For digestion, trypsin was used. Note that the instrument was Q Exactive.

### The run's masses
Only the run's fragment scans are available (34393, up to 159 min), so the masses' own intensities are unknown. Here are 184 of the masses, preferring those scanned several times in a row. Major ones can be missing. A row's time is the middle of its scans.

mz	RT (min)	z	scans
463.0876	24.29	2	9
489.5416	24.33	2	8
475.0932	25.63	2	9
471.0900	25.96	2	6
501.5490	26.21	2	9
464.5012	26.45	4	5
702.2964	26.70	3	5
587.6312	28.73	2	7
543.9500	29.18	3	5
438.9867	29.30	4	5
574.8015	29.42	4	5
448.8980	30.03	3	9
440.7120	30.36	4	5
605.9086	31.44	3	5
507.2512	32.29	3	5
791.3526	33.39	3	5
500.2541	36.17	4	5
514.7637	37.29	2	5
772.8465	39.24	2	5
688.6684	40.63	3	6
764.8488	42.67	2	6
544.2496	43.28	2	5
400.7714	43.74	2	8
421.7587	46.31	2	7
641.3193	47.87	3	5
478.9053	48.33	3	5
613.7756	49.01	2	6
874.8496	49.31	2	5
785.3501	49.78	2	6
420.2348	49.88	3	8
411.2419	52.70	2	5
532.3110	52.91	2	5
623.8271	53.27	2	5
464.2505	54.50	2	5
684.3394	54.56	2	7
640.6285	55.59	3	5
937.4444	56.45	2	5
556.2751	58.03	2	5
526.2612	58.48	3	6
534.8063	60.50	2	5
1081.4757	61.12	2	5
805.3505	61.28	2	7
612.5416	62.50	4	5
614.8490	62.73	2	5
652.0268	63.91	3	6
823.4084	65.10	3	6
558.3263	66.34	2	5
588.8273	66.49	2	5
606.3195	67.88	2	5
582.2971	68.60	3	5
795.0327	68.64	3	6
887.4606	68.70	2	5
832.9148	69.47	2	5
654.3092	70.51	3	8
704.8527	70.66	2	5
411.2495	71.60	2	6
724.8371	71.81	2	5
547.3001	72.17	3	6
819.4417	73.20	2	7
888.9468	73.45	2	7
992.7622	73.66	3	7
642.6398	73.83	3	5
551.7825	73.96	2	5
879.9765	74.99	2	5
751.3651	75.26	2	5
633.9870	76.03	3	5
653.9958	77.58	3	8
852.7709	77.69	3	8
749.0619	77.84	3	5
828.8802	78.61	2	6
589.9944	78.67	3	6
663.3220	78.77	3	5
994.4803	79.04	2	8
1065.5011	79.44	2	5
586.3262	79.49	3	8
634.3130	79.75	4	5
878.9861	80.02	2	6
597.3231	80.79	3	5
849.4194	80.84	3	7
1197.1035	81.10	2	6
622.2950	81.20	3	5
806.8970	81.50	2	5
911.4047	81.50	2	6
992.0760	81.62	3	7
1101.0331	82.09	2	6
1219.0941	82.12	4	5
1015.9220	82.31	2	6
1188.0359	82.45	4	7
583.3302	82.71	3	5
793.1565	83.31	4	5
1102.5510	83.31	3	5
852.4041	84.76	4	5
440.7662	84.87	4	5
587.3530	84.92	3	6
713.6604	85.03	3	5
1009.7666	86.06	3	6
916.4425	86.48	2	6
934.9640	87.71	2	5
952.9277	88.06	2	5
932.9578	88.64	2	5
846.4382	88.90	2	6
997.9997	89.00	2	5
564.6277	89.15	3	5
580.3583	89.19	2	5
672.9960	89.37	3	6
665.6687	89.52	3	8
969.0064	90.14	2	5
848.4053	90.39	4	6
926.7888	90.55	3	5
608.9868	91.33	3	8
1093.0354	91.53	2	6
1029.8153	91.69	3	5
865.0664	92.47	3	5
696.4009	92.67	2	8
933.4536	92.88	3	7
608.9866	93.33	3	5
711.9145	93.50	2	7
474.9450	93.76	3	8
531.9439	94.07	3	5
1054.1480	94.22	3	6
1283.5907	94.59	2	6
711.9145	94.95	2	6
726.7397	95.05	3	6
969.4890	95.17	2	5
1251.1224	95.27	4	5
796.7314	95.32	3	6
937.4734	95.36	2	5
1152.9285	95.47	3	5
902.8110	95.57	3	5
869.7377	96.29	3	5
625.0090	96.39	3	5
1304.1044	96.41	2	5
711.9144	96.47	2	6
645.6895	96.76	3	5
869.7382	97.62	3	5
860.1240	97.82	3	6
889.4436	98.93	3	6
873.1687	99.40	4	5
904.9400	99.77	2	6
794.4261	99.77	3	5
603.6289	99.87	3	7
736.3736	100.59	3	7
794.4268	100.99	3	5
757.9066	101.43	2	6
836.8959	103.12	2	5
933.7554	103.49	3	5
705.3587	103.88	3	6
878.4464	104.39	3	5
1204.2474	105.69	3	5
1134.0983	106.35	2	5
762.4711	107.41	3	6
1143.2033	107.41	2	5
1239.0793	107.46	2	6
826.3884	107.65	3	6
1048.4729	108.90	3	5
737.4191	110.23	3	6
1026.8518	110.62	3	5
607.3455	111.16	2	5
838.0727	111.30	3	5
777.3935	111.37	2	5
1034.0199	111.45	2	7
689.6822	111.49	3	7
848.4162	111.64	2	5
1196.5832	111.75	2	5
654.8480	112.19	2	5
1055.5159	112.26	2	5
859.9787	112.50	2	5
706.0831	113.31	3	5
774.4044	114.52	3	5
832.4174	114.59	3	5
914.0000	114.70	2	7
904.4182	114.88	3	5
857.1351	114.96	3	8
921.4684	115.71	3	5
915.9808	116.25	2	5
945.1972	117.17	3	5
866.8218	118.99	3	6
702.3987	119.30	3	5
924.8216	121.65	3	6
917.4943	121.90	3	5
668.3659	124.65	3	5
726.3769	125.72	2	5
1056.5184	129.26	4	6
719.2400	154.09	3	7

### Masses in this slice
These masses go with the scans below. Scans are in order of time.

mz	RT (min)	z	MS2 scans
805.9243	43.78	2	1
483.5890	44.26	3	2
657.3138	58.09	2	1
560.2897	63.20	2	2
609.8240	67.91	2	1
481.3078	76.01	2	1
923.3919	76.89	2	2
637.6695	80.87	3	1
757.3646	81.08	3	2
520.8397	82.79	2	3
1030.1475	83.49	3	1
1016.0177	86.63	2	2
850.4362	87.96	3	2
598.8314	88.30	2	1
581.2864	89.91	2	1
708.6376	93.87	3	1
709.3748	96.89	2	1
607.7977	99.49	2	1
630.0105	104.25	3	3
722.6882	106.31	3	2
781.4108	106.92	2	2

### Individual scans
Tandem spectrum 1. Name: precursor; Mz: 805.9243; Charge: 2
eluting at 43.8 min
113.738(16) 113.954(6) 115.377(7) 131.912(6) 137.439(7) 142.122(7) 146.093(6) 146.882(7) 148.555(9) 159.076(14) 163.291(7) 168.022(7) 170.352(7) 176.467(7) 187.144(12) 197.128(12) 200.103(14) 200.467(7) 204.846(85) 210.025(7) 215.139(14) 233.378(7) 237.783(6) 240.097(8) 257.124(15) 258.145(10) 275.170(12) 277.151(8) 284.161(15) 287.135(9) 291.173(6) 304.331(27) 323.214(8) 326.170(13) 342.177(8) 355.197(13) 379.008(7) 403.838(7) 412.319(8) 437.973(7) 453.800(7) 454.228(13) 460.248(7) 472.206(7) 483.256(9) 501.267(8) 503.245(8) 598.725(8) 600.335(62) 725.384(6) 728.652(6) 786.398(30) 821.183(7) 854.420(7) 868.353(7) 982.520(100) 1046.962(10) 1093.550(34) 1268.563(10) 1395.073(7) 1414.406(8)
ID: ITSAQQPVGEPDLQK
Reliability: probable
Peak annotations:
113.738(16) [?] 113.954(6) [?] 115.377(7) [?] 131.912(6) [?] 137.439(7) [?] 142.122(7) [?] 146.093(6) [?] 146.882(7) [?] 148.555(9) [?] 159.076(14) [internal SA] 163.291(7) [?] 168.022(7) [?] 170.352(7) [?] 176.467(7) [?] 187.144(12) [a2+] 197.128(12) [b2-H2O+] 200.103(14) [internal AQ] 200.467(7) [?] 204.846(85) [?] 210.025(7) [?] 215.139(14) [b2+] 233.378(7) [?] 237.783(6) [?] 240.097(8) [?] 257.124(15) [internal QQ] 258.145(10) [y2-NH3+] 275.170(12) [y2+] 277.151(8) [?] 284.161(15) [b3-H2O+] 287.135(9) [internal SAQ] 291.173(6) [?] 304.331(27) [?] 323.214(8) [?] 326.170(13) [internal PDL] 342.177(8) [?] 355.197(13) [b4-H2O+] 379.008(7) [?] 403.838(7) [?] 412.319(8) [?] 437.973(7) [?] 453.800(7) [?] 454.228(13) [internal PDLQ] 460.248(7) [?] 472.206(7) [?] 483.256(9) [b5-H2O+] 501.267(8) [b5+] 503.245(8) [?] 598.725(8) [?] 600.335(62) [y5+] 725.384(6) [?] 728.652(6) [?] 786.398(30) [y7+] 821.183(7) [?] 854.420(7) [?] 868.353(7) [?] 982.520(100) [y9+] 1046.962(10) [?] 1093.550(34) [y10-NH3+] 1268.563(10) [?] 1395.073(7) [?] 1414.406(8) [?]

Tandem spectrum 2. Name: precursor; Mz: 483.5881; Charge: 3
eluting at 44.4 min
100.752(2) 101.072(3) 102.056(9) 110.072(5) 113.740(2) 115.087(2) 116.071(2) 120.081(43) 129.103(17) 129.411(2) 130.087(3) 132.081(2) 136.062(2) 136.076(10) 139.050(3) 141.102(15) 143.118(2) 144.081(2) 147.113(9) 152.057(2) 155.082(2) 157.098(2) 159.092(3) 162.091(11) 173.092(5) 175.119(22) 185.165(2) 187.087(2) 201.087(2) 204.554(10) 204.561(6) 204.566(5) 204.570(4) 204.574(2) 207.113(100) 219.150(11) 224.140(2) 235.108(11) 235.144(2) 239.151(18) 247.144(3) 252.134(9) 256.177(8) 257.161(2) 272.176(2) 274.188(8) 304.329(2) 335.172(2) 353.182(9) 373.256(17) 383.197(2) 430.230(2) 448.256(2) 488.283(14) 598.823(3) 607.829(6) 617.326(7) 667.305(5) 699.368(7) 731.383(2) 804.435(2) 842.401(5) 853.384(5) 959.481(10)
ID: SFVRPSGTEDVVR
Reliability: confident
Peak annotations:
100.752(2) [?] 101.072(3) [?] 102.056(9) [imm. E] 110.072(5) [?] 113.740(2) [?] 115.087(2) [?] 116.071(2) [?] 120.081(43) [imm. F] 129.103(17) [?] 129.411(2) [?] 130.087(3) [?] 132.081(2) [?] 136.062(2) [?] 136.076(10) [?] 139.050(3) [?] 141.102(15) [?] 143.118(2) [?] 144.081(2) [?] 147.113(9) [?] 152.057(2) [?] 155.082(2) [?] 157.098(2) [?] 159.092(3) [?] 162.091(11) [?] 173.092(5) [?] 175.119(22) [y1+] 185.165(2) [?] 187.087(2) [?] 201.087(2) [?] 204.554(10) [?] 204.561(6) [?] 204.566(5) [?] 204.570(4) [?] 204.574(2) [?] 207.113(100) [a2+] 219.150(11) [internal FV-CO] 224.140(2) [?] 235.108(11) [b2+] 235.144(2) [?] 239.151(18) [?] 247.144(3) [internal FV] 252.134(9) [?] 256.177(8) [y2-H2O+] 257.161(2) [y2-NH3+] 272.176(2) [?] 274.188(8) [y2+] 304.329(2) [?] 335.172(2) [?] 353.182(9) [?] 373.256(17) [y3+] 383.197(2) [?] 430.230(2) [?] 448.256(2) [?] 488.283(14) [y4+] 598.823(3) [y11-H2O++] 607.829(6) [y11++] 617.326(7) [y5+] 667.305(5) [?] 699.368(7) [?] 731.383(2) [b7+] 804.435(2) [?] 842.401(5) [?] 853.384(5) [?] 959.481(10) [y9+]

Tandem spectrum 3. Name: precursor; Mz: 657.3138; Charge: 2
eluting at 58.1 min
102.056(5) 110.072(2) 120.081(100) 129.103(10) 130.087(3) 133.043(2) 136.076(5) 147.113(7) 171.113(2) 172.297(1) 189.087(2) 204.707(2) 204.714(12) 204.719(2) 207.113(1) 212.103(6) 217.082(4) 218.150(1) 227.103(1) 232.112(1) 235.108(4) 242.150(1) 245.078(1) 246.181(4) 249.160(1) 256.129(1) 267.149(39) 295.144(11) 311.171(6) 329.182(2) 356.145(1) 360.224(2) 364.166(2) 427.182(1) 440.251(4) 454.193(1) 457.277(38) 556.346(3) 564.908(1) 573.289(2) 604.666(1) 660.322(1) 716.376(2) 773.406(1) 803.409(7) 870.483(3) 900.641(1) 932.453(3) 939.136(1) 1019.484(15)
ID: FFSESC(+57.02)VPNVK
Reliability: confident
Peak annotations:
102.056(5) [imm. E] 110.072(2) [?] 120.081(100) [imm. F] 129.103(10) [y1-H2O+] 130.087(3) [y1-NH3+] 133.043(2) [imm. C(cam)] 136.076(5) [?] 147.113(7) [y1+] 171.113(2) [?] 172.297(1) [?] 189.087(2) [internal SE-CO] 204.707(2) [?] 204.714(12) [?] 204.719(2) [?] 207.113(1) [internal FS-CO] 212.103(6) [internal PN] 217.082(4) [internal SE] 218.150(1) [?] 227.103(1) [?] 232.112(1) [?] 235.108(4) [internal FS] 242.150(1) [?] 245.078(1) [?] 246.181(4) [y2+] 249.160(1) [?] 256.129(1) [?] 267.149(39) [a2+] 295.144(11) [b2+] 311.171(6) [internal VPN] 329.182(2) [?] 356.145(1) [?] 360.224(2) [y3+] 364.166(2) [b3-H2O+] 427.182(1) [?] 440.251(4) [y4-NH3+] 454.193(1) [?] 457.277(38) [y4+] 556.346(3) [y5+] 564.908(1) [?] 573.289(2) [?] 604.666(1) [?] 660.322(1) [?] 716.376(2) [y6+] 773.406(1) [?] 803.409(7) [y7+] 870.483(3) [?] 900.641(1) [?] 932.453(3) [y8+] 939.136(1) [?] 1019.484(15) [y9+]

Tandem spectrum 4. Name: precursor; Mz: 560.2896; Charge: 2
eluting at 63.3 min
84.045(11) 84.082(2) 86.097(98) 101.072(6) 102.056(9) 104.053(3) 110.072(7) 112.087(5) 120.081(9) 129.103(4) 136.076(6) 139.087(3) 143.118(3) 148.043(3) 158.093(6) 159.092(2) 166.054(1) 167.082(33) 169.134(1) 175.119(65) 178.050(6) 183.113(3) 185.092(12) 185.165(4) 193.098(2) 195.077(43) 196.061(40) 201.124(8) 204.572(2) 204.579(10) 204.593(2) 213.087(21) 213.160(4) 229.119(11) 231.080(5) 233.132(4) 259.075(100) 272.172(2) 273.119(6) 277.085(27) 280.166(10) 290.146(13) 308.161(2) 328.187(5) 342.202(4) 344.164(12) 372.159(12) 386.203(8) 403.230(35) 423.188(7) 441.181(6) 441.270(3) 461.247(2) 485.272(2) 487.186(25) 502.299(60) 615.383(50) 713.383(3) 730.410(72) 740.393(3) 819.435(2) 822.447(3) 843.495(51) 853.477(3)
ID: M(+15.99)EIDLEVVR
Reliability: possible
Peak annotations:
84.045(11) [imm. E-H2O] 84.082(2) [?] 86.097(98) [imm. L/I] 101.072(6) [?] 102.056(9) [imm. E] 104.053(3) [imm. M] 110.072(7) [?] 112.087(5) [imm. R-NH3] 120.081(9) [?] 129.103(4) [?] 136.076(6) [?] 139.087(3) [?] 143.118(3) [?] 148.043(3) [?] 158.093(6) [y1-NH3+] 159.092(2) [?] 166.054(1) [?] 167.082(33) [?] 169.134(1) [?] 175.119(65) [y1+] 178.050(6) [?] 183.113(3) [?] 185.092(12) [?] 185.165(4) [?] 193.098(2) [?] 195.077(43) [?] 196.061(40) [?] 201.124(8) [internal ID-CO] 204.572(2) [?] 204.579(10) [?] 204.593(2) [?] 213.087(21) [b2-CH4SO+] 213.160(4) [?] 229.119(11) [internal ID] 231.080(5) [?] 233.132(4) [?] 259.075(100) [b2-H2O+] 272.172(2) [?] 273.119(6) [?] 277.085(27) [b2+] 280.166(10) [?] 290.146(13) [?] 308.161(2) [?] 328.187(5) [internal EVV] 342.202(4) [internal IDL] 344.164(12) [?] 372.159(12) [b3-H2O+] 386.203(8) [?] 403.230(35) [?] 423.188(7) [?] 441.181(6) [?] 441.270(3) [internal LEVV] 461.247(2) [?] 485.272(2) [y4-NH3+] 487.186(25) [b4-H2O+] 502.299(60) [y4+] 615.383(50) [y5+] 713.383(3) [y6-NH3+] 730.410(72) [y6+] 740.393(3) [?] 819.435(2) [?] 822.447(3) [?] 843.495(51) [y7+] 853.477(3) [?]

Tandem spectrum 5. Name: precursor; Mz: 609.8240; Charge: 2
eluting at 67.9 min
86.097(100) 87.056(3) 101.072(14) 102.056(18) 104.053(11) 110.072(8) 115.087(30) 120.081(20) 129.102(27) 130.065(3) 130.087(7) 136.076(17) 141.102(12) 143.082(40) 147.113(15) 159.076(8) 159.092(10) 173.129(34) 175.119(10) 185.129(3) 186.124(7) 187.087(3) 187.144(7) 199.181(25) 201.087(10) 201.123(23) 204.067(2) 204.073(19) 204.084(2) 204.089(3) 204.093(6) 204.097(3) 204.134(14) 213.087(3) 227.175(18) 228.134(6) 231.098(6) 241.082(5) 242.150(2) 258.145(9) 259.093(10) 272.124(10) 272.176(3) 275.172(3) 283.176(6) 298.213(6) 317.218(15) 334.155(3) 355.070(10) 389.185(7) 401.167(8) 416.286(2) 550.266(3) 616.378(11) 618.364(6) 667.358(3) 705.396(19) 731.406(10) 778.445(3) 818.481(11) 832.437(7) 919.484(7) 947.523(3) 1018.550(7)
ID: AAEEISAMVLGK
Reliability: confident
Peak annotations:
86.097(100) [imm. L/I] 87.056(3) [?] 101.072(14) [?] 102.056(18) [imm. E] 104.053(11) [imm. M] 110.072(8) [?] 115.087(30) [a2+] 120.081(20) [?] 129.102(27) [y1-H2O+] 130.065(3) [?] 130.087(7) [y1-NH3+] 136.076(17) [?] 141.102(12) [?] 143.082(40) [b2+] 147.113(15) [y1+] 159.076(8) [?] 159.092(10) [?] 173.129(34) [?] 175.119(10) [?] 185.129(3) [?] 186.124(7) [y2-H2O+] 187.087(3) [?] 187.144(7) [?] 199.181(25) [?] 201.087(10) [?] 201.123(23) [?] 204.067(2) [?] 204.073(19) [?] 204.084(2) [?] 204.089(3) [?] 204.093(6) [?] 204.097(3) [?] 204.134(14) [y2+] 213.087(3) [?] 227.175(18) [?] 228.134(6) [?] 231.098(6) [?] 241.082(5) [?] 242.150(2) [?] 258.145(9) [?] 259.093(10) [?] 272.124(10) [b3+] 272.176(3) [?] 275.172(3) [?] 283.176(6) [?] 298.213(6) [?] 317.218(15) [y3+] 334.155(3) [?] 355.070(10) [?] 389.185(7) [internal SAMV] 401.167(8) [b4+] 416.286(2) [y4+] 550.266(3) [?] 616.378(11) [?] 618.364(6) [y6+] 667.358(3) [?] 705.396(19) [y7+] 731.406(10) [?] 778.445(3) [?] 818.481(11) [y8+] 832.437(7) [?] 919.484(7) [?] 947.523(3) [y9+] 1018.550(7) [?]

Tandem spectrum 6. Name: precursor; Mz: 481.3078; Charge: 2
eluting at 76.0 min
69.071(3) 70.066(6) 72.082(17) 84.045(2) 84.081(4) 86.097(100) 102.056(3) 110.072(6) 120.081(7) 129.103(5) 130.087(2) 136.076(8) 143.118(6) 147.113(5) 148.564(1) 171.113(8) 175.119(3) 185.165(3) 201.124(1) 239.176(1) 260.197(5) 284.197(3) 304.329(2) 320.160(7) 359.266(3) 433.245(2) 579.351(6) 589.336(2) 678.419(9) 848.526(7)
ID: IGIVGYVLK
Reliability: confident
Peak annotations:
69.071(3) [?] 70.066(6) [?] 72.082(17) [imm. V] 84.045(2) [?] 84.081(4) [imm. K-NH3] 86.097(100) [imm. L/I] 102.056(3) [?] 110.072(6) [?] 120.081(7) [?] 129.103(5) [y1-H2O+] 130.087(2) [y1-NH3+] 136.076(8) [imm. Y] 143.118(6) [a2+] 147.113(5) [y1+] 148.564(1) [?] 171.113(8) [b2+] 175.119(3) [?] 185.165(3) [?] 201.124(1) [?] 239.176(1) [?] 260.197(5) [y2+] 284.197(3) [b3+] 304.329(2) [?] 320.160(7) [internal VGY] 359.266(3) [y3+] 433.245(2) [internal IVGY] 579.351(6) [y5+] 589.336(2) [?] 678.419(9) [y6+] 848.526(7) [y8+]

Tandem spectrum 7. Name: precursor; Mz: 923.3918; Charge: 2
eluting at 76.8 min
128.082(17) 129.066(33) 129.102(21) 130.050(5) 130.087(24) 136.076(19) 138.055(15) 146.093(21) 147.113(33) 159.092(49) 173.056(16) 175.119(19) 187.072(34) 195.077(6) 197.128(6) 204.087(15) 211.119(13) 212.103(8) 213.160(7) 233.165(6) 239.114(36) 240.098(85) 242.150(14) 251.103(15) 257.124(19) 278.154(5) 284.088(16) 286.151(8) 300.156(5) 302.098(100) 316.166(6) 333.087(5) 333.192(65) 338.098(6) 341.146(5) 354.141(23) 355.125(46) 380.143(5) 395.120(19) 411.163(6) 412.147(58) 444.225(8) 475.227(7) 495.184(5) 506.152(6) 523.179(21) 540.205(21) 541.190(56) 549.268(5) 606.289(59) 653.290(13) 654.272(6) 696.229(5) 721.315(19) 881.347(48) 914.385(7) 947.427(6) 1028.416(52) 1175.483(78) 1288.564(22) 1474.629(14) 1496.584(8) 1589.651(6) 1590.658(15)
ID: QQDGEIFFC(+57.02)DGSEWK
Reliability: confident
Peak annotations:
128.082(17) [?] 129.066(33) [?] 129.102(21) [y1-H2O+] 130.050(5) [?] 130.087(24) [y1-NH3+] 136.076(19) [?] 138.055(15) [?] 146.093(21) [?] 147.113(33) [y1+] 159.092(49) [imm. W] 173.056(16) [internal DG] 175.119(19) [?] 187.072(34) [internal GE] 195.077(6) [?] 197.128(6) [?] 204.087(15) [?] 211.119(13) [?] 212.103(8) [?] 213.160(7) [?] 233.165(6) [?] 239.114(36) [b2-H2O+] 240.098(85) [b2-NH3+] 242.150(14) [?] 251.103(15) [?] 257.124(19) [b2+] 278.154(5) [?] 284.088(16) [internal DGE-H2O] 286.151(8) [?] 300.156(5) [internal GEI] 302.098(100) [internal DGE] 316.166(6) [y2-NH3+] 333.087(5) [internal C(+57.02)DG] 333.192(65) [y2+] 338.098(6) [?] 341.146(5) [?] 354.141(23) [b3-H2O+] 355.125(46) [b3-NH3+] 380.143(5) [?] 395.120(19) [?] 411.163(6) [b4-H2O+] 412.147(58) [b4-NH3+] 444.225(8) [y3-H2O+] 475.227(7) [?] 495.184(5) [?] 506.152(6) [?] 523.179(21) [?] 540.205(21) [b5-H2O+] 541.190(56) [b5-NH3+] 549.268(5) [y4+] 606.289(59) [y5+] 653.290(13) [b6-H2O+] 654.272(6) [b6-NH3+] 696.229(5) [?] 721.315(19) [y6+] 881.347(48) [y7+] 914.385(7) [precursor-H2O++] 947.427(6) [b8-H2O+] 1028.416(52) [y8+] 1175.483(78) [y9+] 1288.564(22) [y10+] 1474.629(14) [y12+] 1496.584(8) [?] 1589.651(6) [y13+] 1590.658(15) [?]

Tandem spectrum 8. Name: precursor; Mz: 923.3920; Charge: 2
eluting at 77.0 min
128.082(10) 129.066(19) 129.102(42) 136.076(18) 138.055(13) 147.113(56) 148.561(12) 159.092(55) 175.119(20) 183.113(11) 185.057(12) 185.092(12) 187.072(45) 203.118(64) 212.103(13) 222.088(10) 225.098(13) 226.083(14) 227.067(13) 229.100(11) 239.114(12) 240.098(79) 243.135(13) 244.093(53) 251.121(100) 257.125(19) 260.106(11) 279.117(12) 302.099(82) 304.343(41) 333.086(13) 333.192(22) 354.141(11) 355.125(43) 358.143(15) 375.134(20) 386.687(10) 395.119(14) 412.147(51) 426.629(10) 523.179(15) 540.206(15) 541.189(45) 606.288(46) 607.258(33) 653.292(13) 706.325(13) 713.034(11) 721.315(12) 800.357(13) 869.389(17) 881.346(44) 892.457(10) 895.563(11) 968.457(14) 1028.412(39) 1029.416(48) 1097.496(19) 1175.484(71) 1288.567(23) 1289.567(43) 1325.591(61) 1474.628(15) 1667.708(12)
Same precursor as scan 7 and at about the same time. Shared peaks include scan 7's y2+, y5+, y6+, y7+, y8+, y9+, y10+ and y12+.
ID: QQDGEIFFC(+57.02)DGSEWK
Reliability: confident
Peak annotations:
128.082(10) [?] 129.066(19) [?] 129.102(42) [y1-H2O+] 136.076(18) [?] 138.055(13) [?] 147.113(56) [y1+] 148.561(12) [?] 159.092(55) [imm. W] 175.119(20) [?] 183.113(11) [?] 185.057(12) [?] 185.092(12) [?] 187.072(45) [?] 203.118(64) [?] 212.103(13) [?] 222.088(10) [?] 225.098(13) [?] 226.083(14) [?] 227.067(13) [?] 229.100(11) [?] 239.114(12) [b2-H2O+] 240.098(79) [b2-NH3+] 243.135(13) [?] 244.093(53) [?] 251.121(100) [?] 257.125(19) [b2+] 260.106(11) [?] 279.117(12) [?] 302.099(82) [internal DGE] 304.343(41) [?] 333.086(13) [internal C(+57.02)DG] 333.192(22) [y2+] 354.141(11) [b3-H2O+] 355.125(43) [b3-NH3+] 358.143(15) [?] 375.134(20) [?] 386.687(10) [?] 395.119(14) [?] 412.147(51) [b4-NH3+] 426.629(10) [?] 523.179(15) [?] 540.206(15) [b5-H2O+] 541.189(45) [b5-NH3+] 606.288(46) [y5+] 607.258(33) [?] 653.292(13) [b6-H2O+] 706.325(13) [?] 713.034(11) [?] 721.315(12) [y6+] 800.357(13) [b7-H2O+] 869.389(17) [?] 881.346(44) [y7+] 892.457(10) [?] 895.563(11) [?] 968.457(14) [?] 1028.412(39) [y8+] 1029.416(48) [y8+ 13C] 1097.496(19) [?] 1175.484(71) [y9+] 1288.567(23) [y10+] 1289.567(43) [?] 1325.591(61) [?] 1474.628(15) [y12+] 1667.708(12) [?]

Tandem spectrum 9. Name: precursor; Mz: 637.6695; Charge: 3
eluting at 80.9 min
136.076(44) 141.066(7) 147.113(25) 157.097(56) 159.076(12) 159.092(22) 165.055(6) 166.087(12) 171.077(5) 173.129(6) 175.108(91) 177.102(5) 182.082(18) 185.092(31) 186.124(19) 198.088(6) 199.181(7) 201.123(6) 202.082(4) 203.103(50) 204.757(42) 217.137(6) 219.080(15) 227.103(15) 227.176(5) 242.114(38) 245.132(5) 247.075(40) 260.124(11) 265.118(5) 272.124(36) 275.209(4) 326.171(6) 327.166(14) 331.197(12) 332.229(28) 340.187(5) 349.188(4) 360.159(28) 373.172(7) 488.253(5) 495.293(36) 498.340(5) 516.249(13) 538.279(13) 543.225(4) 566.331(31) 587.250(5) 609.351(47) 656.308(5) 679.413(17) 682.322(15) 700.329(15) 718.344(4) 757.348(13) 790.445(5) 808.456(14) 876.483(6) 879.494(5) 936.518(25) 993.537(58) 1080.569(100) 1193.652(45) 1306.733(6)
ID: TTGVDMLLSGGAELAYGKK
Reliability: confident
Peak annotations:
136.076(44) [imm. Y] 141.066(7) [internal TG-H2O] 147.113(25) [y1+] 157.097(56) [internal GV] 159.076(12) [internal TG] 159.092(22) [?] 165.055(6) [?] 166.087(12) [?] 171.077(5) [?] 173.129(6) [internal LS-CO] 175.108(91) [a2+] 177.102(5) [?] 182.082(18) [?] 185.092(31) [b2-H2O+] 186.124(19) [internal GK] 198.088(6) [?] 199.181(7) [internal LL-CO] 201.123(6) [internal LS] 202.082(4) [internal SGG] 203.103(50) [b2+] 204.757(42) [?] 217.137(6) [internal ML-CO] 219.080(15) [internal DM-CO] 227.103(15) [?] 227.176(5) [internal LL] 242.114(38) [b3-H2O+] 245.132(5) [internal ML] 247.075(40) [internal DM] 260.124(11) [b3+] 265.118(5) [?] 272.124(36) [internal GVD] 275.209(4) [y2+] 326.171(6) [?] 327.166(14) [?] 331.197(12) [?] 332.229(28) [y3+] 340.187(5) [?] 349.188(4) [internal YGK] 360.159(28) [internal DML] 373.172(7) [internal TGVD] 488.253(5) [?] 495.293(36) [y4+] 498.340(5) [?] 516.249(13) [?] 538.279(13) [?] 543.225(4) [?] 566.331(31) [y5+] 587.250(5) [b6-H2O+] 609.351(47) [?] 656.308(5) [?] 679.413(17) [y6+] 682.322(15) [?] 700.329(15) [b7-H2O+] 718.344(4) [b7+] 757.348(13) [?] 790.445(5) [y7-H2O+] 808.456(14) [y7+] 876.483(6) [?] 879.494(5) [y8+] 936.518(25) [y9+] 993.537(58) [y10+] 1080.569(100) [y11+] 1193.652(45) [y12+] 1306.733(6) [y13+]

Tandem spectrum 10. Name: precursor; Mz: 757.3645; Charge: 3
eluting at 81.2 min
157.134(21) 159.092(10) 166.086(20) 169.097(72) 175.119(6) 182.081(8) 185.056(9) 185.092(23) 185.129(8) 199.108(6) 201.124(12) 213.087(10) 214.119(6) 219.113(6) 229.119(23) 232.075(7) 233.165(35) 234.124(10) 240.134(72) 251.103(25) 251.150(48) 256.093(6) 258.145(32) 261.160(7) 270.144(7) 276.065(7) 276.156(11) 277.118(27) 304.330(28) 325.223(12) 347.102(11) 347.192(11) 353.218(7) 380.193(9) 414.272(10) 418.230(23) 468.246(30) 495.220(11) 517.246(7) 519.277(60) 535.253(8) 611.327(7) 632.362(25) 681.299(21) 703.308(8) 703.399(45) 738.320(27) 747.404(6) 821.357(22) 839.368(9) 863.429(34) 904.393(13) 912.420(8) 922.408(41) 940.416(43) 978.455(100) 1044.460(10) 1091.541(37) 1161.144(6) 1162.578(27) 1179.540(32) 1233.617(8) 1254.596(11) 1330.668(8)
ID: LHEDWGTTPAAIDC(+57.02)ALTAAEK
Reliability: confident
Peak annotations:
157.134(21) [internal AI-CO] 159.092(10) [imm. W] 166.086(20) [?] 169.097(72) [internal PA] 175.119(6) [?] 182.081(8) [?] 185.056(9) [?] 185.092(23) [?] 185.129(8) [internal AI] 199.108(6) [internal TP] 201.124(12) [internal ID-CO] 213.087(10) [?] 214.119(6) [?] 219.113(6) [?] 229.119(23) [internal ID] 232.075(7) [internal C(+57.02)A] 233.165(35) [?] 234.124(10) [?] 240.134(72) [internal PAA] 251.103(25) [?] 251.150(48) [b2+] 256.093(6) [?] 258.145(32) [y2-H2O+] 261.160(7) [?] 270.144(7) [internal TPA] 276.065(7) [internal DC(+57.02)] 276.156(11) [y2+] 277.118(27) [?] 304.330(28) [?] 325.223(12) [?] 347.102(11) [internal DC(+57.02)A] 347.192(11) [y3+] 353.218(7) [internal PAAI] 380.193(9) [b3+] 414.272(10) [?] 418.230(23) [y4+] 468.246(30) [internal PAAID] 495.220(11) [b4+] 517.246(7) [?] 519.277(60) [y5+] 535.253(8) [?] 611.327(7) [?] 632.362(25) [y6+] 681.299(21) [b5+] 703.308(8) [?] 703.399(45) [y7+] 738.320(27) [b6+] 747.404(6) [?] 821.357(22) [b7-H2O+] 839.368(9) [b7+] 863.429(34) [y8+] 904.393(13) [?] 912.420(8) [a8+] 922.408(41) [b8-H2O+] 940.416(43) [b8+] 978.455(100) [y9+] 1044.460(10) [?] 1091.541(37) [y10+] 1161.144(6) [?] 1162.578(27) [y11+] 1179.540(32) [b11+] 1233.617(8) [y12+] 1254.596(11) [?] 1330.668(8) [y13+]

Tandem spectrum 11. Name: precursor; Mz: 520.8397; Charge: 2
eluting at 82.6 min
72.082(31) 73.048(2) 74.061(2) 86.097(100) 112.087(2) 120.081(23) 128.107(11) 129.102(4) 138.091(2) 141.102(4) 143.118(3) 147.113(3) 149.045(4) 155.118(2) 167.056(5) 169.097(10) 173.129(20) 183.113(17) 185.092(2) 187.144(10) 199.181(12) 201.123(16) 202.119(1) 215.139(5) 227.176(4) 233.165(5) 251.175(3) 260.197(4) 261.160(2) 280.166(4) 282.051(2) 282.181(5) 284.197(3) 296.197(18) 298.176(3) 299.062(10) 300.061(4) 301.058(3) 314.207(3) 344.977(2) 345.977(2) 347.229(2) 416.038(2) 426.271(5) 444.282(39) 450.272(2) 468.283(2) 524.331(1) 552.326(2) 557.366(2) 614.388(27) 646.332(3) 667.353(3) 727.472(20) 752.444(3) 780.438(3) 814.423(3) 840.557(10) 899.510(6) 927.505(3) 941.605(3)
ID: VTLLGLPSLK
Reliability: confident
Peak annotations:
72.082(31) [imm. V] 73.048(2) [?] 74.061(2) [imm. T] 86.097(100) [imm. L/I] 112.087(2) [?] 120.081(23) [?] 128.107(11) [?] 129.102(4) [y1-H2O+] 138.091(2) [?] 141.102(4) [?] 143.118(3) [?] 147.113(3) [y1+] 149.045(4) [?] 155.118(2) [?] 167.056(5) [?] 169.097(10) [?] 173.129(20) [a2+] 183.113(17) [b2-H2O+] 185.092(2) [internal PS] 187.144(10) [internal TL-CO] 199.181(12) [internal LL-CO] 201.123(16) [b2+] 202.119(1) [?] 215.139(5) [internal TL] 227.176(4) [internal LL] 233.165(5) [?] 251.175(3) [?] 260.197(4) [y2+] 261.160(2) [?] 280.166(4) [internal LPS-H2O] 282.051(2) [?] 282.181(5) [?] 284.197(3) [internal LLG] 296.197(18) [b3-H2O+] 298.176(3) [internal LPS] 299.062(10) [?] 300.061(4) [?] 301.058(3) [?] 314.207(3) [b3+] 344.977(2) [?] 345.977(2) [?] 347.229(2) [y3+] 416.038(2) [?] 426.271(5) [y4-H2O+] 444.282(39) [y4+] 450.272(2) [?] 468.283(2) [?] 524.331(1) [?] 552.326(2) [?] 557.366(2) [y5+] 614.388(27) [y6+] 646.332(3) [?] 667.353(3) [?] 727.472(20) [y7+] 752.444(3) [?] 780.438(3) [?] 814.423(3) [?] 840.557(10) [y8+] 899.510(6) [?] 927.505(3) [?] 941.605(3) [y9+]

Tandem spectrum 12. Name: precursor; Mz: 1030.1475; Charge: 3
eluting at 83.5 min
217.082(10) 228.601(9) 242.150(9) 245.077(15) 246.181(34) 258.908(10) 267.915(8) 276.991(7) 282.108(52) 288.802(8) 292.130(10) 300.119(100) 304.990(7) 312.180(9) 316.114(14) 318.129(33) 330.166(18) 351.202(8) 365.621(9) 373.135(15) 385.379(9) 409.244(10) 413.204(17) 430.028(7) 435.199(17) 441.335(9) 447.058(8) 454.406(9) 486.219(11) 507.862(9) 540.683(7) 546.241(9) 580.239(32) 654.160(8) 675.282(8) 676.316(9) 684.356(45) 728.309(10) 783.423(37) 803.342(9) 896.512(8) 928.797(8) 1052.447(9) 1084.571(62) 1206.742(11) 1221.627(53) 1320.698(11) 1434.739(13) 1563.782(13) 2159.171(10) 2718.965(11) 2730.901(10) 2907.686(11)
ID: DTTLDEAGIYQC(+57.02)SAENVHGMIVSSTYVK
Reliability: confident
Peak annotations:
217.082(10) [b2+] 228.601(9) [?] 242.150(9) [internal AGI] 245.077(15) [internal DE] 246.181(34) [y2+] 258.908(10) [?] 267.915(8) [?] 276.991(7) [?] 282.108(52) [?] 288.802(8) [?] 292.130(10) [internal YQ] 300.119(100) [b3-H2O+] 304.990(7) [?] 312.180(9) [?] 316.114(14) [internal DEA] 318.129(33) [b3+] 330.166(18) [internal TLD] 351.202(8) [?] 365.621(9) [?] 373.135(15) [internal DEAG] 385.379(9) [?] 409.244(10) [y3+] 413.204(17) [b4-H2O+] 430.028(7) [?] 435.199(17) [?] 441.335(9) [?] 447.058(8) [?] 454.406(9) [?] 486.219(11) [?] 507.862(9) [?] 540.683(7) [?] 546.241(9) [b5+] 580.239(32) [?] 654.160(8) [?] 675.282(8) [b6+] 676.316(9) [?] 684.356(45) [y6+] 728.309(10) [b7-H2O+] 783.423(37) [y7+] 803.342(9) [b8+] 896.512(8) [y8+] 928.797(8) [?] 1052.447(9) [?] 1084.571(62) [y10+] 1206.742(11) [?] 1221.627(53) [y11+] 1320.698(11) [y12+] 1434.739(13) [y13+] 1563.782(13) [y14+] 2159.171(10) [?] 2718.965(11) [?] 2730.901(10) [?] 2907.686(11) [?]

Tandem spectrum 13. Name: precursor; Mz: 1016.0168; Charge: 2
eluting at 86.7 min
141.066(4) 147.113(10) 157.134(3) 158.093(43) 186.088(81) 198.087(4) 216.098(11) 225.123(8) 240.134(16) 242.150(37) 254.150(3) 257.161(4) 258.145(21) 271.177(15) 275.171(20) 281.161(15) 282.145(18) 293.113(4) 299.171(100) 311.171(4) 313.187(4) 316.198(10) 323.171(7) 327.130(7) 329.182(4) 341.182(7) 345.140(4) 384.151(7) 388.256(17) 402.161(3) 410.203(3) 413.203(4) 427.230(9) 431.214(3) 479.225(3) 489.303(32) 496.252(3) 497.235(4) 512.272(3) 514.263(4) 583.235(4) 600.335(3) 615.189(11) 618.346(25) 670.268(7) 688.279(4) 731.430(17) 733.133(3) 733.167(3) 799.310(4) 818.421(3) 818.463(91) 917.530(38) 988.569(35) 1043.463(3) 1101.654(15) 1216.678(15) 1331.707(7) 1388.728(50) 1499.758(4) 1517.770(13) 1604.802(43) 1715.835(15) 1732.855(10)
ID: NALQSEGDDLAVSLETLQK
Reliability: confident
Peak annotations:
141.066(4) [?] 147.113(10) [y1+] 157.134(3) [?] 158.093(43) [a2+] 186.088(81) [b2+] 198.087(4) [internal QS-H2O] 216.098(11) [internal QS] 225.123(8) [?] 240.134(16) [?] 242.150(37) [internal LQ] 254.150(3) [?] 257.161(4) [y2-H2O+] 258.145(21) [y2-NH3+] 271.177(15) [a3+] 275.171(20) [y2+] 281.161(15) [b3-H2O+] 282.145(18) [b3-NH3+] 293.113(4) [?] 299.171(100) [b3+] 311.171(4) [internal LQS-H2O] 313.187(4) [internal ALQ] 316.198(10) [?] 323.171(7) [?] 327.130(7) [internal QSE-H2O] 329.182(4) [internal LQS] 341.182(7) [?] 345.140(4) [internal QSE] 384.151(7) [?] 388.256(17) [y3+] 402.161(3) [internal QSEG] 410.203(3) [b4-NH3+] 413.203(4) [?] 427.230(9) [b4+] 431.214(3) [internal SLET] 479.225(3) [?] 489.303(32) [y4+] 496.252(3) [b5-H2O+] 497.235(4) [b5-NH3+] 512.272(3) [?] 514.263(4) [b5+] 583.235(4) [?] 600.335(3) [y5-H2O+] 615.189(11) [?] 618.346(25) [y5+] 670.268(7) [?] 688.279(4) [?] 731.430(17) [y6+] 733.133(3) [?] 733.167(3) [?] 799.310(4) [?] 818.421(3) [?] 818.463(91) [y7+] 917.530(38) [y8+] 988.569(35) [y9+] 1043.463(3) [b10+] 1101.654(15) [y10+] 1216.678(15) [y11+] 1331.707(7) [y12+] 1388.728(50) [y13+] 1499.758(4) [y14-H2O+] 1517.770(13) [y14+] 1604.802(43) [y15+] 1715.835(15) [y16-NH3+] 1732.855(10) [y16+]

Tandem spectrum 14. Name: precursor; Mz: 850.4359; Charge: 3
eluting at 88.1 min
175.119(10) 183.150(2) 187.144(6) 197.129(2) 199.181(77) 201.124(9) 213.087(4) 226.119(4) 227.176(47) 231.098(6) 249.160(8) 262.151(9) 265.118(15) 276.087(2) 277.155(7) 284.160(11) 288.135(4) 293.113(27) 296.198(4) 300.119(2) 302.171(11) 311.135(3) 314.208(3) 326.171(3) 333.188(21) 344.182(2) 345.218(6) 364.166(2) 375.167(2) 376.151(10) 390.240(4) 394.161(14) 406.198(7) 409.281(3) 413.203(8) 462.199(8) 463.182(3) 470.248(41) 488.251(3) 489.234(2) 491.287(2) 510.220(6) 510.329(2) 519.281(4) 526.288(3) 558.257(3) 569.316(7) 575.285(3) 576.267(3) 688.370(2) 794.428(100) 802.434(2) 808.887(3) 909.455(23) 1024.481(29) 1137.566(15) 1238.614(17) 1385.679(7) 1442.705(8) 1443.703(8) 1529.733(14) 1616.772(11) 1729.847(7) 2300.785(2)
ID: LLYETSLLSSGFTLDDPQVHASR
Reliability: confident
Peak annotations:
175.119(10) [y1+] 183.150(2) [?] 187.144(6) [?] 197.129(2) [?] 199.181(77) [a2+] 201.124(9) [internal SL] 213.087(4) [internal DP] 226.119(4) [internal PQ] 227.176(47) [b2+] 231.098(6) [internal ET] 249.160(8) [internal LY-CO] 262.151(9) [y2+] 265.118(15) [internal YE-CO] 276.087(2) [?] 277.155(7) [internal LY] 284.160(11) [internal TSL-H2O] 288.135(4) [?] 293.113(27) [internal YE] 296.198(4) [internal SLL-H2O] 300.119(2) [?] 302.171(11) [internal TSL] 311.135(3) [?] 314.208(3) [internal SLL] 326.171(3) [?] 333.188(21) [y3+] 344.182(2) [?] 345.218(6) [?] 364.166(2) [?] 375.167(2) [?] 376.151(10) [internal YET-H2O] 390.240(4) [b3+] 394.161(14) [internal YET] 406.198(7) [internal LYE] 409.281(3) [?] 413.203(8) [?] 462.199(8) [?] 463.182(3) [?] 470.248(41) [y4+] 488.251(3) [?] 489.234(2) [?] 491.287(2) [a4+] 510.220(6) [?] 510.329(2) [?] 519.281(4) [b4+] 526.288(3) [?] 558.257(3) [?] 569.316(7) [y5+] 575.285(3) [?] 576.267(3) [?] 688.370(2) [?] 794.428(100) [y7+] 802.434(2) [b7-H2O+] 808.887(3) [y15++] 909.455(23) [y8+] 1024.481(29) [y9+] 1137.566(15) [y10+] 1238.614(17) [y11+] 1385.679(7) [y12+] 1442.705(8) [y13+] 1443.703(8) [y13+ 13C] 1529.733(14) [y14+] 1616.772(11) [y15+] 1729.847(7) [y16+] 2300.785(2) [?]

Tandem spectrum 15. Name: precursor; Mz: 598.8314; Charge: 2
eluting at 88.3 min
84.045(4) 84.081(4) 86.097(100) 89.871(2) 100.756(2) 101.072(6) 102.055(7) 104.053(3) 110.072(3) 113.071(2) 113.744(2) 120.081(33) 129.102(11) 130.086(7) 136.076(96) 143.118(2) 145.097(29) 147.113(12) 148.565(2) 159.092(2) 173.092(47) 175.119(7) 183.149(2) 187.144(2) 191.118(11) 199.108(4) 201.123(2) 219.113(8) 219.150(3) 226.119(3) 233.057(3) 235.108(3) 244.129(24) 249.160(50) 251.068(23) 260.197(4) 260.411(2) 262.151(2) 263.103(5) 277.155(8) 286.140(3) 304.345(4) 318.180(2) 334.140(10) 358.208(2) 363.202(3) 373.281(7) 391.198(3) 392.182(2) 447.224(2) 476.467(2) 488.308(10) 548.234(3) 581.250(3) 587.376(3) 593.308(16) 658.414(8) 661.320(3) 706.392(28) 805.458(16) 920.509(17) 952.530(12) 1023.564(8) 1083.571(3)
ID: LYDFAVDLIK
Reliability: confident
Peak annotations:
84.045(4) [?] 84.081(4) [imm. K-NH3] 86.097(100) [imm. L/I] 89.871(2) [?] 100.756(2) [?] 101.072(6) [?] 102.055(7) [?] 104.053(3) [?] 110.072(3) [?] 113.071(2) [?] 113.744(2) [?] 120.081(33) [imm. F] 129.102(11) [y1-H2O+] 130.086(7) [y1-NH3+] 136.076(96) [imm. Y] 143.118(2) [?] 145.097(29) [?] 147.113(12) [y1+] 148.565(2) [?] 159.092(2) [?] 173.092(47) [?] 175.119(7) [?] 183.149(2) [?] 187.144(2) [?] 191.118(11) [internal FA-CO] 199.108(4) [?] 201.123(2) [?] 219.113(8) [internal FA] 219.150(3) [?] 226.119(3) [?] 233.057(3) [?] 235.108(3) [internal DF-CO] 244.129(24) [?] 249.160(50) [a2+] 251.068(23) [?] 260.197(4) [y2+] 260.411(2) [?] 262.151(2) [?] 263.103(5) [internal DF] 277.155(8) [b2+] 286.140(3) [internal AVD] 304.345(4) [?] 318.180(2) [internal FAV] 334.140(10) [internal DFA] 358.208(2) [?] 363.202(3) [?] 373.281(7) [y3+] 391.198(3) [?] 392.182(2) [b3+] 447.224(2) [?] 476.467(2) [?] 488.308(10) [y4+] 548.234(3) [?] 581.250(3) [?] 587.376(3) [y5+] 593.308(16) [?] 658.414(8) [y6+] 661.320(3) [?] 706.392(28) [?] 805.458(16) [?] 920.509(17) [y8+] 952.530(12) [?] 1023.564(8) [?] 1083.571(3) [y9+]

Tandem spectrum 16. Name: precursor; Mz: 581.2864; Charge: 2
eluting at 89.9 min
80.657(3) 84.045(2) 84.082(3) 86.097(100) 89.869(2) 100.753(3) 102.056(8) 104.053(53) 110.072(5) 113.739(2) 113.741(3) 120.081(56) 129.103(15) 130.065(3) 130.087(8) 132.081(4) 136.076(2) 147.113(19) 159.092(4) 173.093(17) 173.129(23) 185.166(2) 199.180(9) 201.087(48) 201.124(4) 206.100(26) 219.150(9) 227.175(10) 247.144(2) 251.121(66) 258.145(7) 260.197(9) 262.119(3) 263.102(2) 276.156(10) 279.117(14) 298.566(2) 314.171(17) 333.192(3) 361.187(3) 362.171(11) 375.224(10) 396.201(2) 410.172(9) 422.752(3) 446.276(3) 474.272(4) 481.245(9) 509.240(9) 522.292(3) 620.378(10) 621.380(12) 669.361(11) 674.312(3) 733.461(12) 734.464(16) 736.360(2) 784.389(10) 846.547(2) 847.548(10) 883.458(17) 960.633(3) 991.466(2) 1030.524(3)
ID: MFVDFFVEK
Reliability: confident
Peak annotations:
80.657(3) [?] 84.045(2) [imm. E-H2O] 84.082(3) [imm. K-NH3] 86.097(100) [?] 89.869(2) [?] 100.753(3) [?] 102.056(8) [imm. E] 104.053(53) [imm. M] 110.072(5) [?] 113.739(2) [?] 113.741(3) [?] 120.081(56) [imm. F] 129.103(15) [y1-H2O+] 130.065(3) [?] 130.087(8) [y1-NH3+] 132.081(4) [?] 136.076(2) [?] 147.113(19) [y1+] 159.092(4) [?] 173.093(17) [?] 173.129(23) [?] 185.166(2) [?] 199.180(9) [?] 201.087(48) [?] 201.124(4) [?] 206.100(26) [?] 219.150(9) [?] 227.175(10) [?] 247.144(2) [?] 251.121(66) [a2+] 258.145(7) [y2-H2O+] 260.197(9) [?] 262.119(3) [?] 263.102(2) [?] 276.156(10) [y2+] 279.117(14) [b2+] 298.566(2) [?] 314.171(17) [?] 333.192(3) [?] 361.187(3) [?] 362.171(11) [internal FVD] 375.224(10) [y3+] 396.201(2) [?] 410.172(9) [internal DFF] 422.752(3) [?] 446.276(3) [?] 474.272(4) [?] 481.245(9) [?] 509.240(9) [internal FVDF] 522.292(3) [y4+] 620.378(10) [?] 621.380(12) [?] 669.361(11) [y5+] 674.312(3) [?] 733.461(12) [?] 734.464(16) [?] 736.360(2) [?] 784.389(10) [y6+] 846.547(2) [?] 847.548(10) [?] 883.458(17) [y7+] 960.633(3) [?] 991.466(2) [?] 1030.524(3) [y8+]

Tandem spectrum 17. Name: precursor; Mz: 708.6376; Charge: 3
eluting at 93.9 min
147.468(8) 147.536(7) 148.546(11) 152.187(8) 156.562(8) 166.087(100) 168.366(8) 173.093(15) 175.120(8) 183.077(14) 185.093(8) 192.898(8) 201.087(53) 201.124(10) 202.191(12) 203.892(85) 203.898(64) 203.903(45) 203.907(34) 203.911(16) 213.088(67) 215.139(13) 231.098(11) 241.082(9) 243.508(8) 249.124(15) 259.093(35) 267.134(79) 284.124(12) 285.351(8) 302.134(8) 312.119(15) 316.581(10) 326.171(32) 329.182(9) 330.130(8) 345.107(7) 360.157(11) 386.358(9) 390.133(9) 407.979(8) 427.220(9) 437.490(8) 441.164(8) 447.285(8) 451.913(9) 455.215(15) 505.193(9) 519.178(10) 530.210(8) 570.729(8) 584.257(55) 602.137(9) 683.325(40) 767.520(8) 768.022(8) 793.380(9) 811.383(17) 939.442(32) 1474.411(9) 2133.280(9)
ID: no peptide assigned

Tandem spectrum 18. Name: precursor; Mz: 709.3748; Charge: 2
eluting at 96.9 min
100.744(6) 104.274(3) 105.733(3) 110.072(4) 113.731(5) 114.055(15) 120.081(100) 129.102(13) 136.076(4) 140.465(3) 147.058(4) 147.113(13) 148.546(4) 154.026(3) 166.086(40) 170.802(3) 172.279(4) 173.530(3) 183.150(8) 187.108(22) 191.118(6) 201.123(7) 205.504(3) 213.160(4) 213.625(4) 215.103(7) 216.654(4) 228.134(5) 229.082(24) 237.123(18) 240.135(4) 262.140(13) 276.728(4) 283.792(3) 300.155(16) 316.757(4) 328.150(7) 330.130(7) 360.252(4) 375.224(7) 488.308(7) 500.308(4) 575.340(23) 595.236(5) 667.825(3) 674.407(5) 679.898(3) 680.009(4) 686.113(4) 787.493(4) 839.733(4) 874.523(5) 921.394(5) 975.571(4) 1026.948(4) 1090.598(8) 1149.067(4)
ID: (+42.01)-ADVDTSIVSLIDK
Reliability: confident
Peak annotations:
100.744(6) [?] 104.274(3) [?] 105.733(3) [?] 110.072(4) [?] 113.731(5) [?] 114.055(15) [b1+] 120.081(100) [?] 129.102(13) [y1-H2O+] 136.076(4) [?] 140.465(3) [?] 147.058(4) [?] 147.113(13) [y1+] 148.546(4) [?] 154.026(3) [?] 166.086(40) [?] 170.802(3) [?] 172.279(4) [?] 173.530(3) [?] 183.150(8) [?] 187.108(22) [?] 191.118(6) [?] 201.123(7) [?] 205.504(3) [?] 213.160(4) [?] 213.625(4) [?] 215.103(7) [?] 216.654(4) [?] 228.134(5) [?] 229.082(24) [b2+] 237.123(18) [?] 240.135(4) [?] 262.140(13) [y2+] 276.728(4) [?] 283.792(3) [?] 300.155(16) [a3+] 316.757(4) [?] 328.150(7) [b3+] 330.130(7) [internal DVD] 360.252(4) [?] 375.224(7) [y3+] 488.308(7) [y4+] 500.308(4) [?] 575.340(23) [y5+] 595.236(5) [?] 667.825(3) [?] 674.407(5) [y6+] 679.898(3) [?] 680.009(4) [?] 686.113(4) [?] 787.493(4) [y7+] 839.733(4) [?] 874.523(5) [y8+] 921.394(5) [?] 975.571(4) [y9+] 1026.948(4) [?] 1090.598(8) [y10+] 1149.067(4) [?]

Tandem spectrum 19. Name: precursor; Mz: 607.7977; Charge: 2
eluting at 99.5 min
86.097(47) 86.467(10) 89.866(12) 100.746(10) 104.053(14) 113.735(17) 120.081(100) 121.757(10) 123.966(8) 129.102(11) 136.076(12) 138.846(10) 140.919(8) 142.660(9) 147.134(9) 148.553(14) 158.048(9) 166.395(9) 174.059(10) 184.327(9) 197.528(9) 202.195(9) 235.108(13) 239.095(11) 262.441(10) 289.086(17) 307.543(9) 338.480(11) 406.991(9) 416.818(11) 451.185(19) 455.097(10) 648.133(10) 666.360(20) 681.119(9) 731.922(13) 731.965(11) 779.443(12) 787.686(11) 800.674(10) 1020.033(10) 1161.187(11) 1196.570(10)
ID: (+42.01)-MDFLSYQIR
Reliability: confident
Peak annotations:
86.097(47) [imm. L/I] 86.467(10) [?] 89.866(12) [?] 100.746(10) [?] 104.053(14) [imm. M] 113.735(17) [?] 120.081(100) [imm. F] 121.757(10) [?] 123.966(8) [?] 129.102(11) [?] 136.076(12) [imm. Y] 138.846(10) [?] 140.919(8) [?] 142.660(9) [?] 147.134(9) [?] 148.553(14) [?] 158.048(9) [?] 166.395(9) [?] 174.059(10) [b1+] 184.327(9) [?] 197.528(9) [?] 202.195(9) [?] 235.108(13) [?] 239.095(11) [?] 262.441(10) [?] 289.086(17) [b2+] 307.543(9) [?] 338.480(11) [?] 406.991(9) [?] 416.818(11) [?] 451.185(19) [?] 455.097(10) [?] 648.133(10) [?] 666.360(20) [y5+] 681.119(9) [?] 731.922(13) [?] 731.965(11) [?] 779.443(12) [y6+] 787.686(11) [?] 800.674(10) [?] 1020.033(10) [?] 1161.187(11) [?] 1196.570(10) [?]

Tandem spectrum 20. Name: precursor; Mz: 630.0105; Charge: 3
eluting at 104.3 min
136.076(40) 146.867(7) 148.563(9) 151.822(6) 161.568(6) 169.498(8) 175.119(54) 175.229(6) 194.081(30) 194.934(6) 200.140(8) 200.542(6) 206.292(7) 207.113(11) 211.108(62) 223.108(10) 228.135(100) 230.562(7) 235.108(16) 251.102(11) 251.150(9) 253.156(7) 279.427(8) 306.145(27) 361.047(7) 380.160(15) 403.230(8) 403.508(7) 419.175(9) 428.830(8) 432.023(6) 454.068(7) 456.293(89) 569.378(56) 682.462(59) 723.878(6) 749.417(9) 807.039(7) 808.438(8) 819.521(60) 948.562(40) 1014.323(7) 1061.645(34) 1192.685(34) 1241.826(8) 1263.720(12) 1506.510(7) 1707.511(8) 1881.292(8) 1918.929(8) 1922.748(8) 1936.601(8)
ID: VQYSFAMLEHLLPAIR
Reliability: confident
Peak annotations:
136.076(40) [imm. Y] 146.867(7) [?] 148.563(9) [?] 151.822(6) [?] 161.568(6) [?] 169.498(8) [?] 175.119(54) [y1+] 175.229(6) [?] 194.081(30) [?] 194.934(6) [?] 200.140(8) [a2+] 200.542(6) [?] 206.292(7) [?] 207.113(11) [internal SF-CO] 211.108(62) [b2-NH3+] 223.108(10) [internal YS-CO] 228.135(100) [b2+] 230.562(7) [?] 235.108(16) [internal SF] 251.102(11) [internal YS] 251.150(9) [internal HL] 253.156(7) [?] 279.427(8) [?] 306.145(27) [internal SFA] 361.047(7) [?] 380.160(15) [?] 403.230(8) [?] 403.508(7) [?] 419.175(9) [?] 428.830(8) [?] 432.023(6) [?] 454.068(7) [?] 456.293(89) [y4+] 569.378(56) [y5+] 682.462(59) [y6+] 723.878(6) [?] 749.417(9) [y13++] 807.039(7) [?] 808.438(8) [?] 819.521(60) [y7+] 948.562(40) [y8+] 1014.323(7) [?] 1061.645(34) [y9+] 1192.685(34) [y10+] 1241.826(8) [?] 1263.720(12) [y11+] 1506.510(7) [?] 1707.511(8) [?] 1881.292(8) [?] 1918.929(8) [?] 1922.748(8) [?] 1936.601(8) [?]

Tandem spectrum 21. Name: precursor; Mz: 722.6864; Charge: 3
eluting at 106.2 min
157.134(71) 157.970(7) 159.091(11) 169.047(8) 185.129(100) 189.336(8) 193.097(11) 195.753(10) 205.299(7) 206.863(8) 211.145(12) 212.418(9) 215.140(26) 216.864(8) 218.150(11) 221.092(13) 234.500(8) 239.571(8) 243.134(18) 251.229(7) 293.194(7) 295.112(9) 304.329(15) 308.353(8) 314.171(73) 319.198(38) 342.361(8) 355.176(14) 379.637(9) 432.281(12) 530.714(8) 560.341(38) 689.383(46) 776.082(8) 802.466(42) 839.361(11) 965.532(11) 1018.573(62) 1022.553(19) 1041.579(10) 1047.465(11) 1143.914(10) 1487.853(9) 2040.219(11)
ID: YSDQTIMYAAGYLEGALTAK
Reliability: probable
Peak annotations:
157.134(71) [?] 157.970(7) [?] 159.091(11) [?] 169.047(8) [?] 185.129(100) [?] 189.336(8) [?] 193.097(11) [?] 195.753(10) [?] 205.299(7) [?] 206.863(8) [?] 211.145(12) [?] 212.418(9) [?] 215.140(26) [?] 216.864(8) [?] 218.150(11) [y2+] 221.092(13) [?] 234.500(8) [?] 239.571(8) [?] 243.134(18) [?] 251.229(7) [?] 293.194(7) [?] 295.112(9) [?] 304.329(15) [?] 308.353(8) [?] 314.171(73) [?] 319.198(38) [y3+] 342.361(8) [?] 355.176(14) [?] 379.637(9) [?] 432.281(12) [y4+] 530.714(8) [?] 560.341(38) [y6+] 689.383(46) [y7+] 776.082(8) [?] 802.466(42) [y8+] 839.361(11) [b7+] 965.532(11) [y9+] 1018.573(62) [?] 1022.553(19) [y10+] 1041.579(10) [?] 1047.465(11) [?] 1143.914(10) [?] 1487.853(9) [?] 2040.219(11) [?]

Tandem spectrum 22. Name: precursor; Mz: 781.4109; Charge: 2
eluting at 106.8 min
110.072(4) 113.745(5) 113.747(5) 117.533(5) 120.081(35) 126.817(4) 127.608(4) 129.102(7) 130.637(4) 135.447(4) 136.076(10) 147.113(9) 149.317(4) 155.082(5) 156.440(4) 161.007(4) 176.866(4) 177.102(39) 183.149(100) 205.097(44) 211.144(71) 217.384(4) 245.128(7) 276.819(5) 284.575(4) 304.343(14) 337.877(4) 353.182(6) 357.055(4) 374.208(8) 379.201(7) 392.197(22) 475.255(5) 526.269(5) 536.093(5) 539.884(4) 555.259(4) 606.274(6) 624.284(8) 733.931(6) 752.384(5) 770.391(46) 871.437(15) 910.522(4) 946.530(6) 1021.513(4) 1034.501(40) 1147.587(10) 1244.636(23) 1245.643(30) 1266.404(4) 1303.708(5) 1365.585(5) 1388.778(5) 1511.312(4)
ID: GFIPLYTPFFMTK
Reliability: confident
Peak annotations:
110.072(4) [?] 113.745(5) [?] 113.747(5) [?] 117.533(5) [?] 120.081(35) [imm. F] 126.817(4) [?] 127.608(4) [?] 129.102(7) [y1-H2O+] 130.637(4) [?] 135.447(4) [?] 136.076(10) [imm. Y] 147.113(9) [y1+] 149.317(4) [?] 155.082(5) [?] 156.440(4) [?] 161.007(4) [?] 176.866(4) [?] 177.102(39) [a2+] 183.149(100) [internal IP-CO] 205.097(44) [b2+] 211.144(71) [internal IP] 217.384(4) [?] 245.128(7) [internal PF] 276.819(5) [?] 284.575(4) [?] 304.343(14) [?] 337.877(4) [?] 353.182(6) [?] 357.055(4) [?] 374.208(8) [internal PLY] 379.201(7) [y3+] 392.197(22) [internal PFF] 475.255(5) [internal PLYT] 526.269(5) [y4+] 536.093(5) [?] 539.884(4) [?] 555.259(4) [?] 606.274(6) [?] 624.284(8) [internal PFFMT] 733.931(6) [?] 752.384(5) [y6-H2O+] 770.391(46) [y6+] 871.437(15) [y7+] 910.522(4) [?] 946.530(6) [?] 1021.513(4) [?] 1034.501(40) [y8+] 1147.587(10) [y9+] 1244.636(23) [y10+] 1245.643(30) [y10+ 13C] 1266.404(4) [?] 1303.708(5) [?] 1365.585(5) [?] 1388.778(5) [?] 1511.312(4) [?]

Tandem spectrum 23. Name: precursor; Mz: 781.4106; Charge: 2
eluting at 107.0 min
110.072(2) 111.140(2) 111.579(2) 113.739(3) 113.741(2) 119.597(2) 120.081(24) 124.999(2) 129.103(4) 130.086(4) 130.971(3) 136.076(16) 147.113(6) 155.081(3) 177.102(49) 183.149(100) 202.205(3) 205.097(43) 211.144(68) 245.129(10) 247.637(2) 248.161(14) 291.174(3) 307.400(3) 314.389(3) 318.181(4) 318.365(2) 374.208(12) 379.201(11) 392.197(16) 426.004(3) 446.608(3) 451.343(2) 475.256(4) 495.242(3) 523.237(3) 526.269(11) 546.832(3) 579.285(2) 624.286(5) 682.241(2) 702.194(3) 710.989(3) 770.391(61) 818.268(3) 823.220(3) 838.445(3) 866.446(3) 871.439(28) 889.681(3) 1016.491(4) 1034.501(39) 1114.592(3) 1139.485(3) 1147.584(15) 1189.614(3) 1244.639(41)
Same precursor as scan 22 and at about the same time. The peaks in common include that scan's y1+, y3+, y4+, y6+, y7+, y8+, y9+ and y10+.
ID: GFIPLYTPFFMTK
Reliability: confident
Peak annotations:
110.072(2) [?] 111.140(2) [?] 111.579(2) [?] 113.739(3) [?] 113.741(2) [?] 119.597(2) [?] 120.081(24) [imm. F] 124.999(2) [?] 129.103(4) [y1-H2O+] 130.086(4) [y1-NH3+] 130.971(3) [?] 136.076(16) [imm. Y] 147.113(6) [y1+] 155.081(3) [?] 177.102(49) [a2+] 183.149(100) [internal IP-CO] 202.205(3) [?] 205.097(43) [b2+] 211.144(68) [internal IP] 245.129(10) [internal PF] 247.637(2) [?] 248.161(14) [y2+] 291.174(3) [?] 307.400(3) [?] 314.389(3) [?] 318.181(4) [b3+] 318.365(2) [?] 374.208(12) [internal PLY] 379.201(11) [y3+] 392.197(16) [internal PFF] 426.004(3) [?] 446.608(3) [?] 451.343(2) [?] 475.256(4) [internal PLYT] 495.242(3) [?] 523.237(3) [internal PFFM] 526.269(11) [y4+] 546.832(3) [?] 579.285(2) [?] 624.286(5) [internal PFFMT] 682.241(2) [?] 702.194(3) [?] 710.989(3) [?] 770.391(61) [y6+] 818.268(3) [?] 823.220(3) [?] 838.445(3) [?] 866.446(3) [?] 871.439(28) [y7+] 889.681(3) [?] 1016.491(4) [y8-H2O+] 1034.501(39) [y8+] 1114.592(3) [?] 1139.485(3) [?] 1147.584(15) [y9+] 1189.614(3) [?] 1244.639(41) [y10+]

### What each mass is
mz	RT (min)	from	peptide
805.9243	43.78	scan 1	ITSAQQPVGEPDLQK
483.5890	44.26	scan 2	SFVRPSGTEDVVR
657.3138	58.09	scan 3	FFSESC(+57.02)VPNVK
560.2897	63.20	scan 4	M(+15.99)EIDLEVVR (only a guess)
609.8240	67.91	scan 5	AAEEISAMVLGK
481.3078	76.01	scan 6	IGIVGYVLK
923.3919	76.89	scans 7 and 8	QQDGEIFFC(+57.02)DGSEWK
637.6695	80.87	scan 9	TTGVDMLLSGGAELAYGKK
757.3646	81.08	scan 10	LHEDWGTTPAAIDC(+57.02)ALTAAEK
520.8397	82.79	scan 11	VTLLGLPSLK
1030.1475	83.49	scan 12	DTTLDEAGIYQC(+57.02)SAENVHGMIVSSTYVK
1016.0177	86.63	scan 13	NALQSEGDDLAVSLETLQK
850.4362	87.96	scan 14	LLYETSLLSSGFTLDDPQVHASR
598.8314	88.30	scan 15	LYDFAVDLIK
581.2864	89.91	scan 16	MFVDFFVEK
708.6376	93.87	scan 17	unlabelled
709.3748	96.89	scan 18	(+42.01)-ADVDTSIVSLIDK
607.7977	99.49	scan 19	(+42.01)-MDFLSYQIR
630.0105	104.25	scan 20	VQYSFAMLEHLLPAIR
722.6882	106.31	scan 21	YSDQTIMYAAGYLEGALTAK
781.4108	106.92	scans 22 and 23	GFIPLYTPFFMTK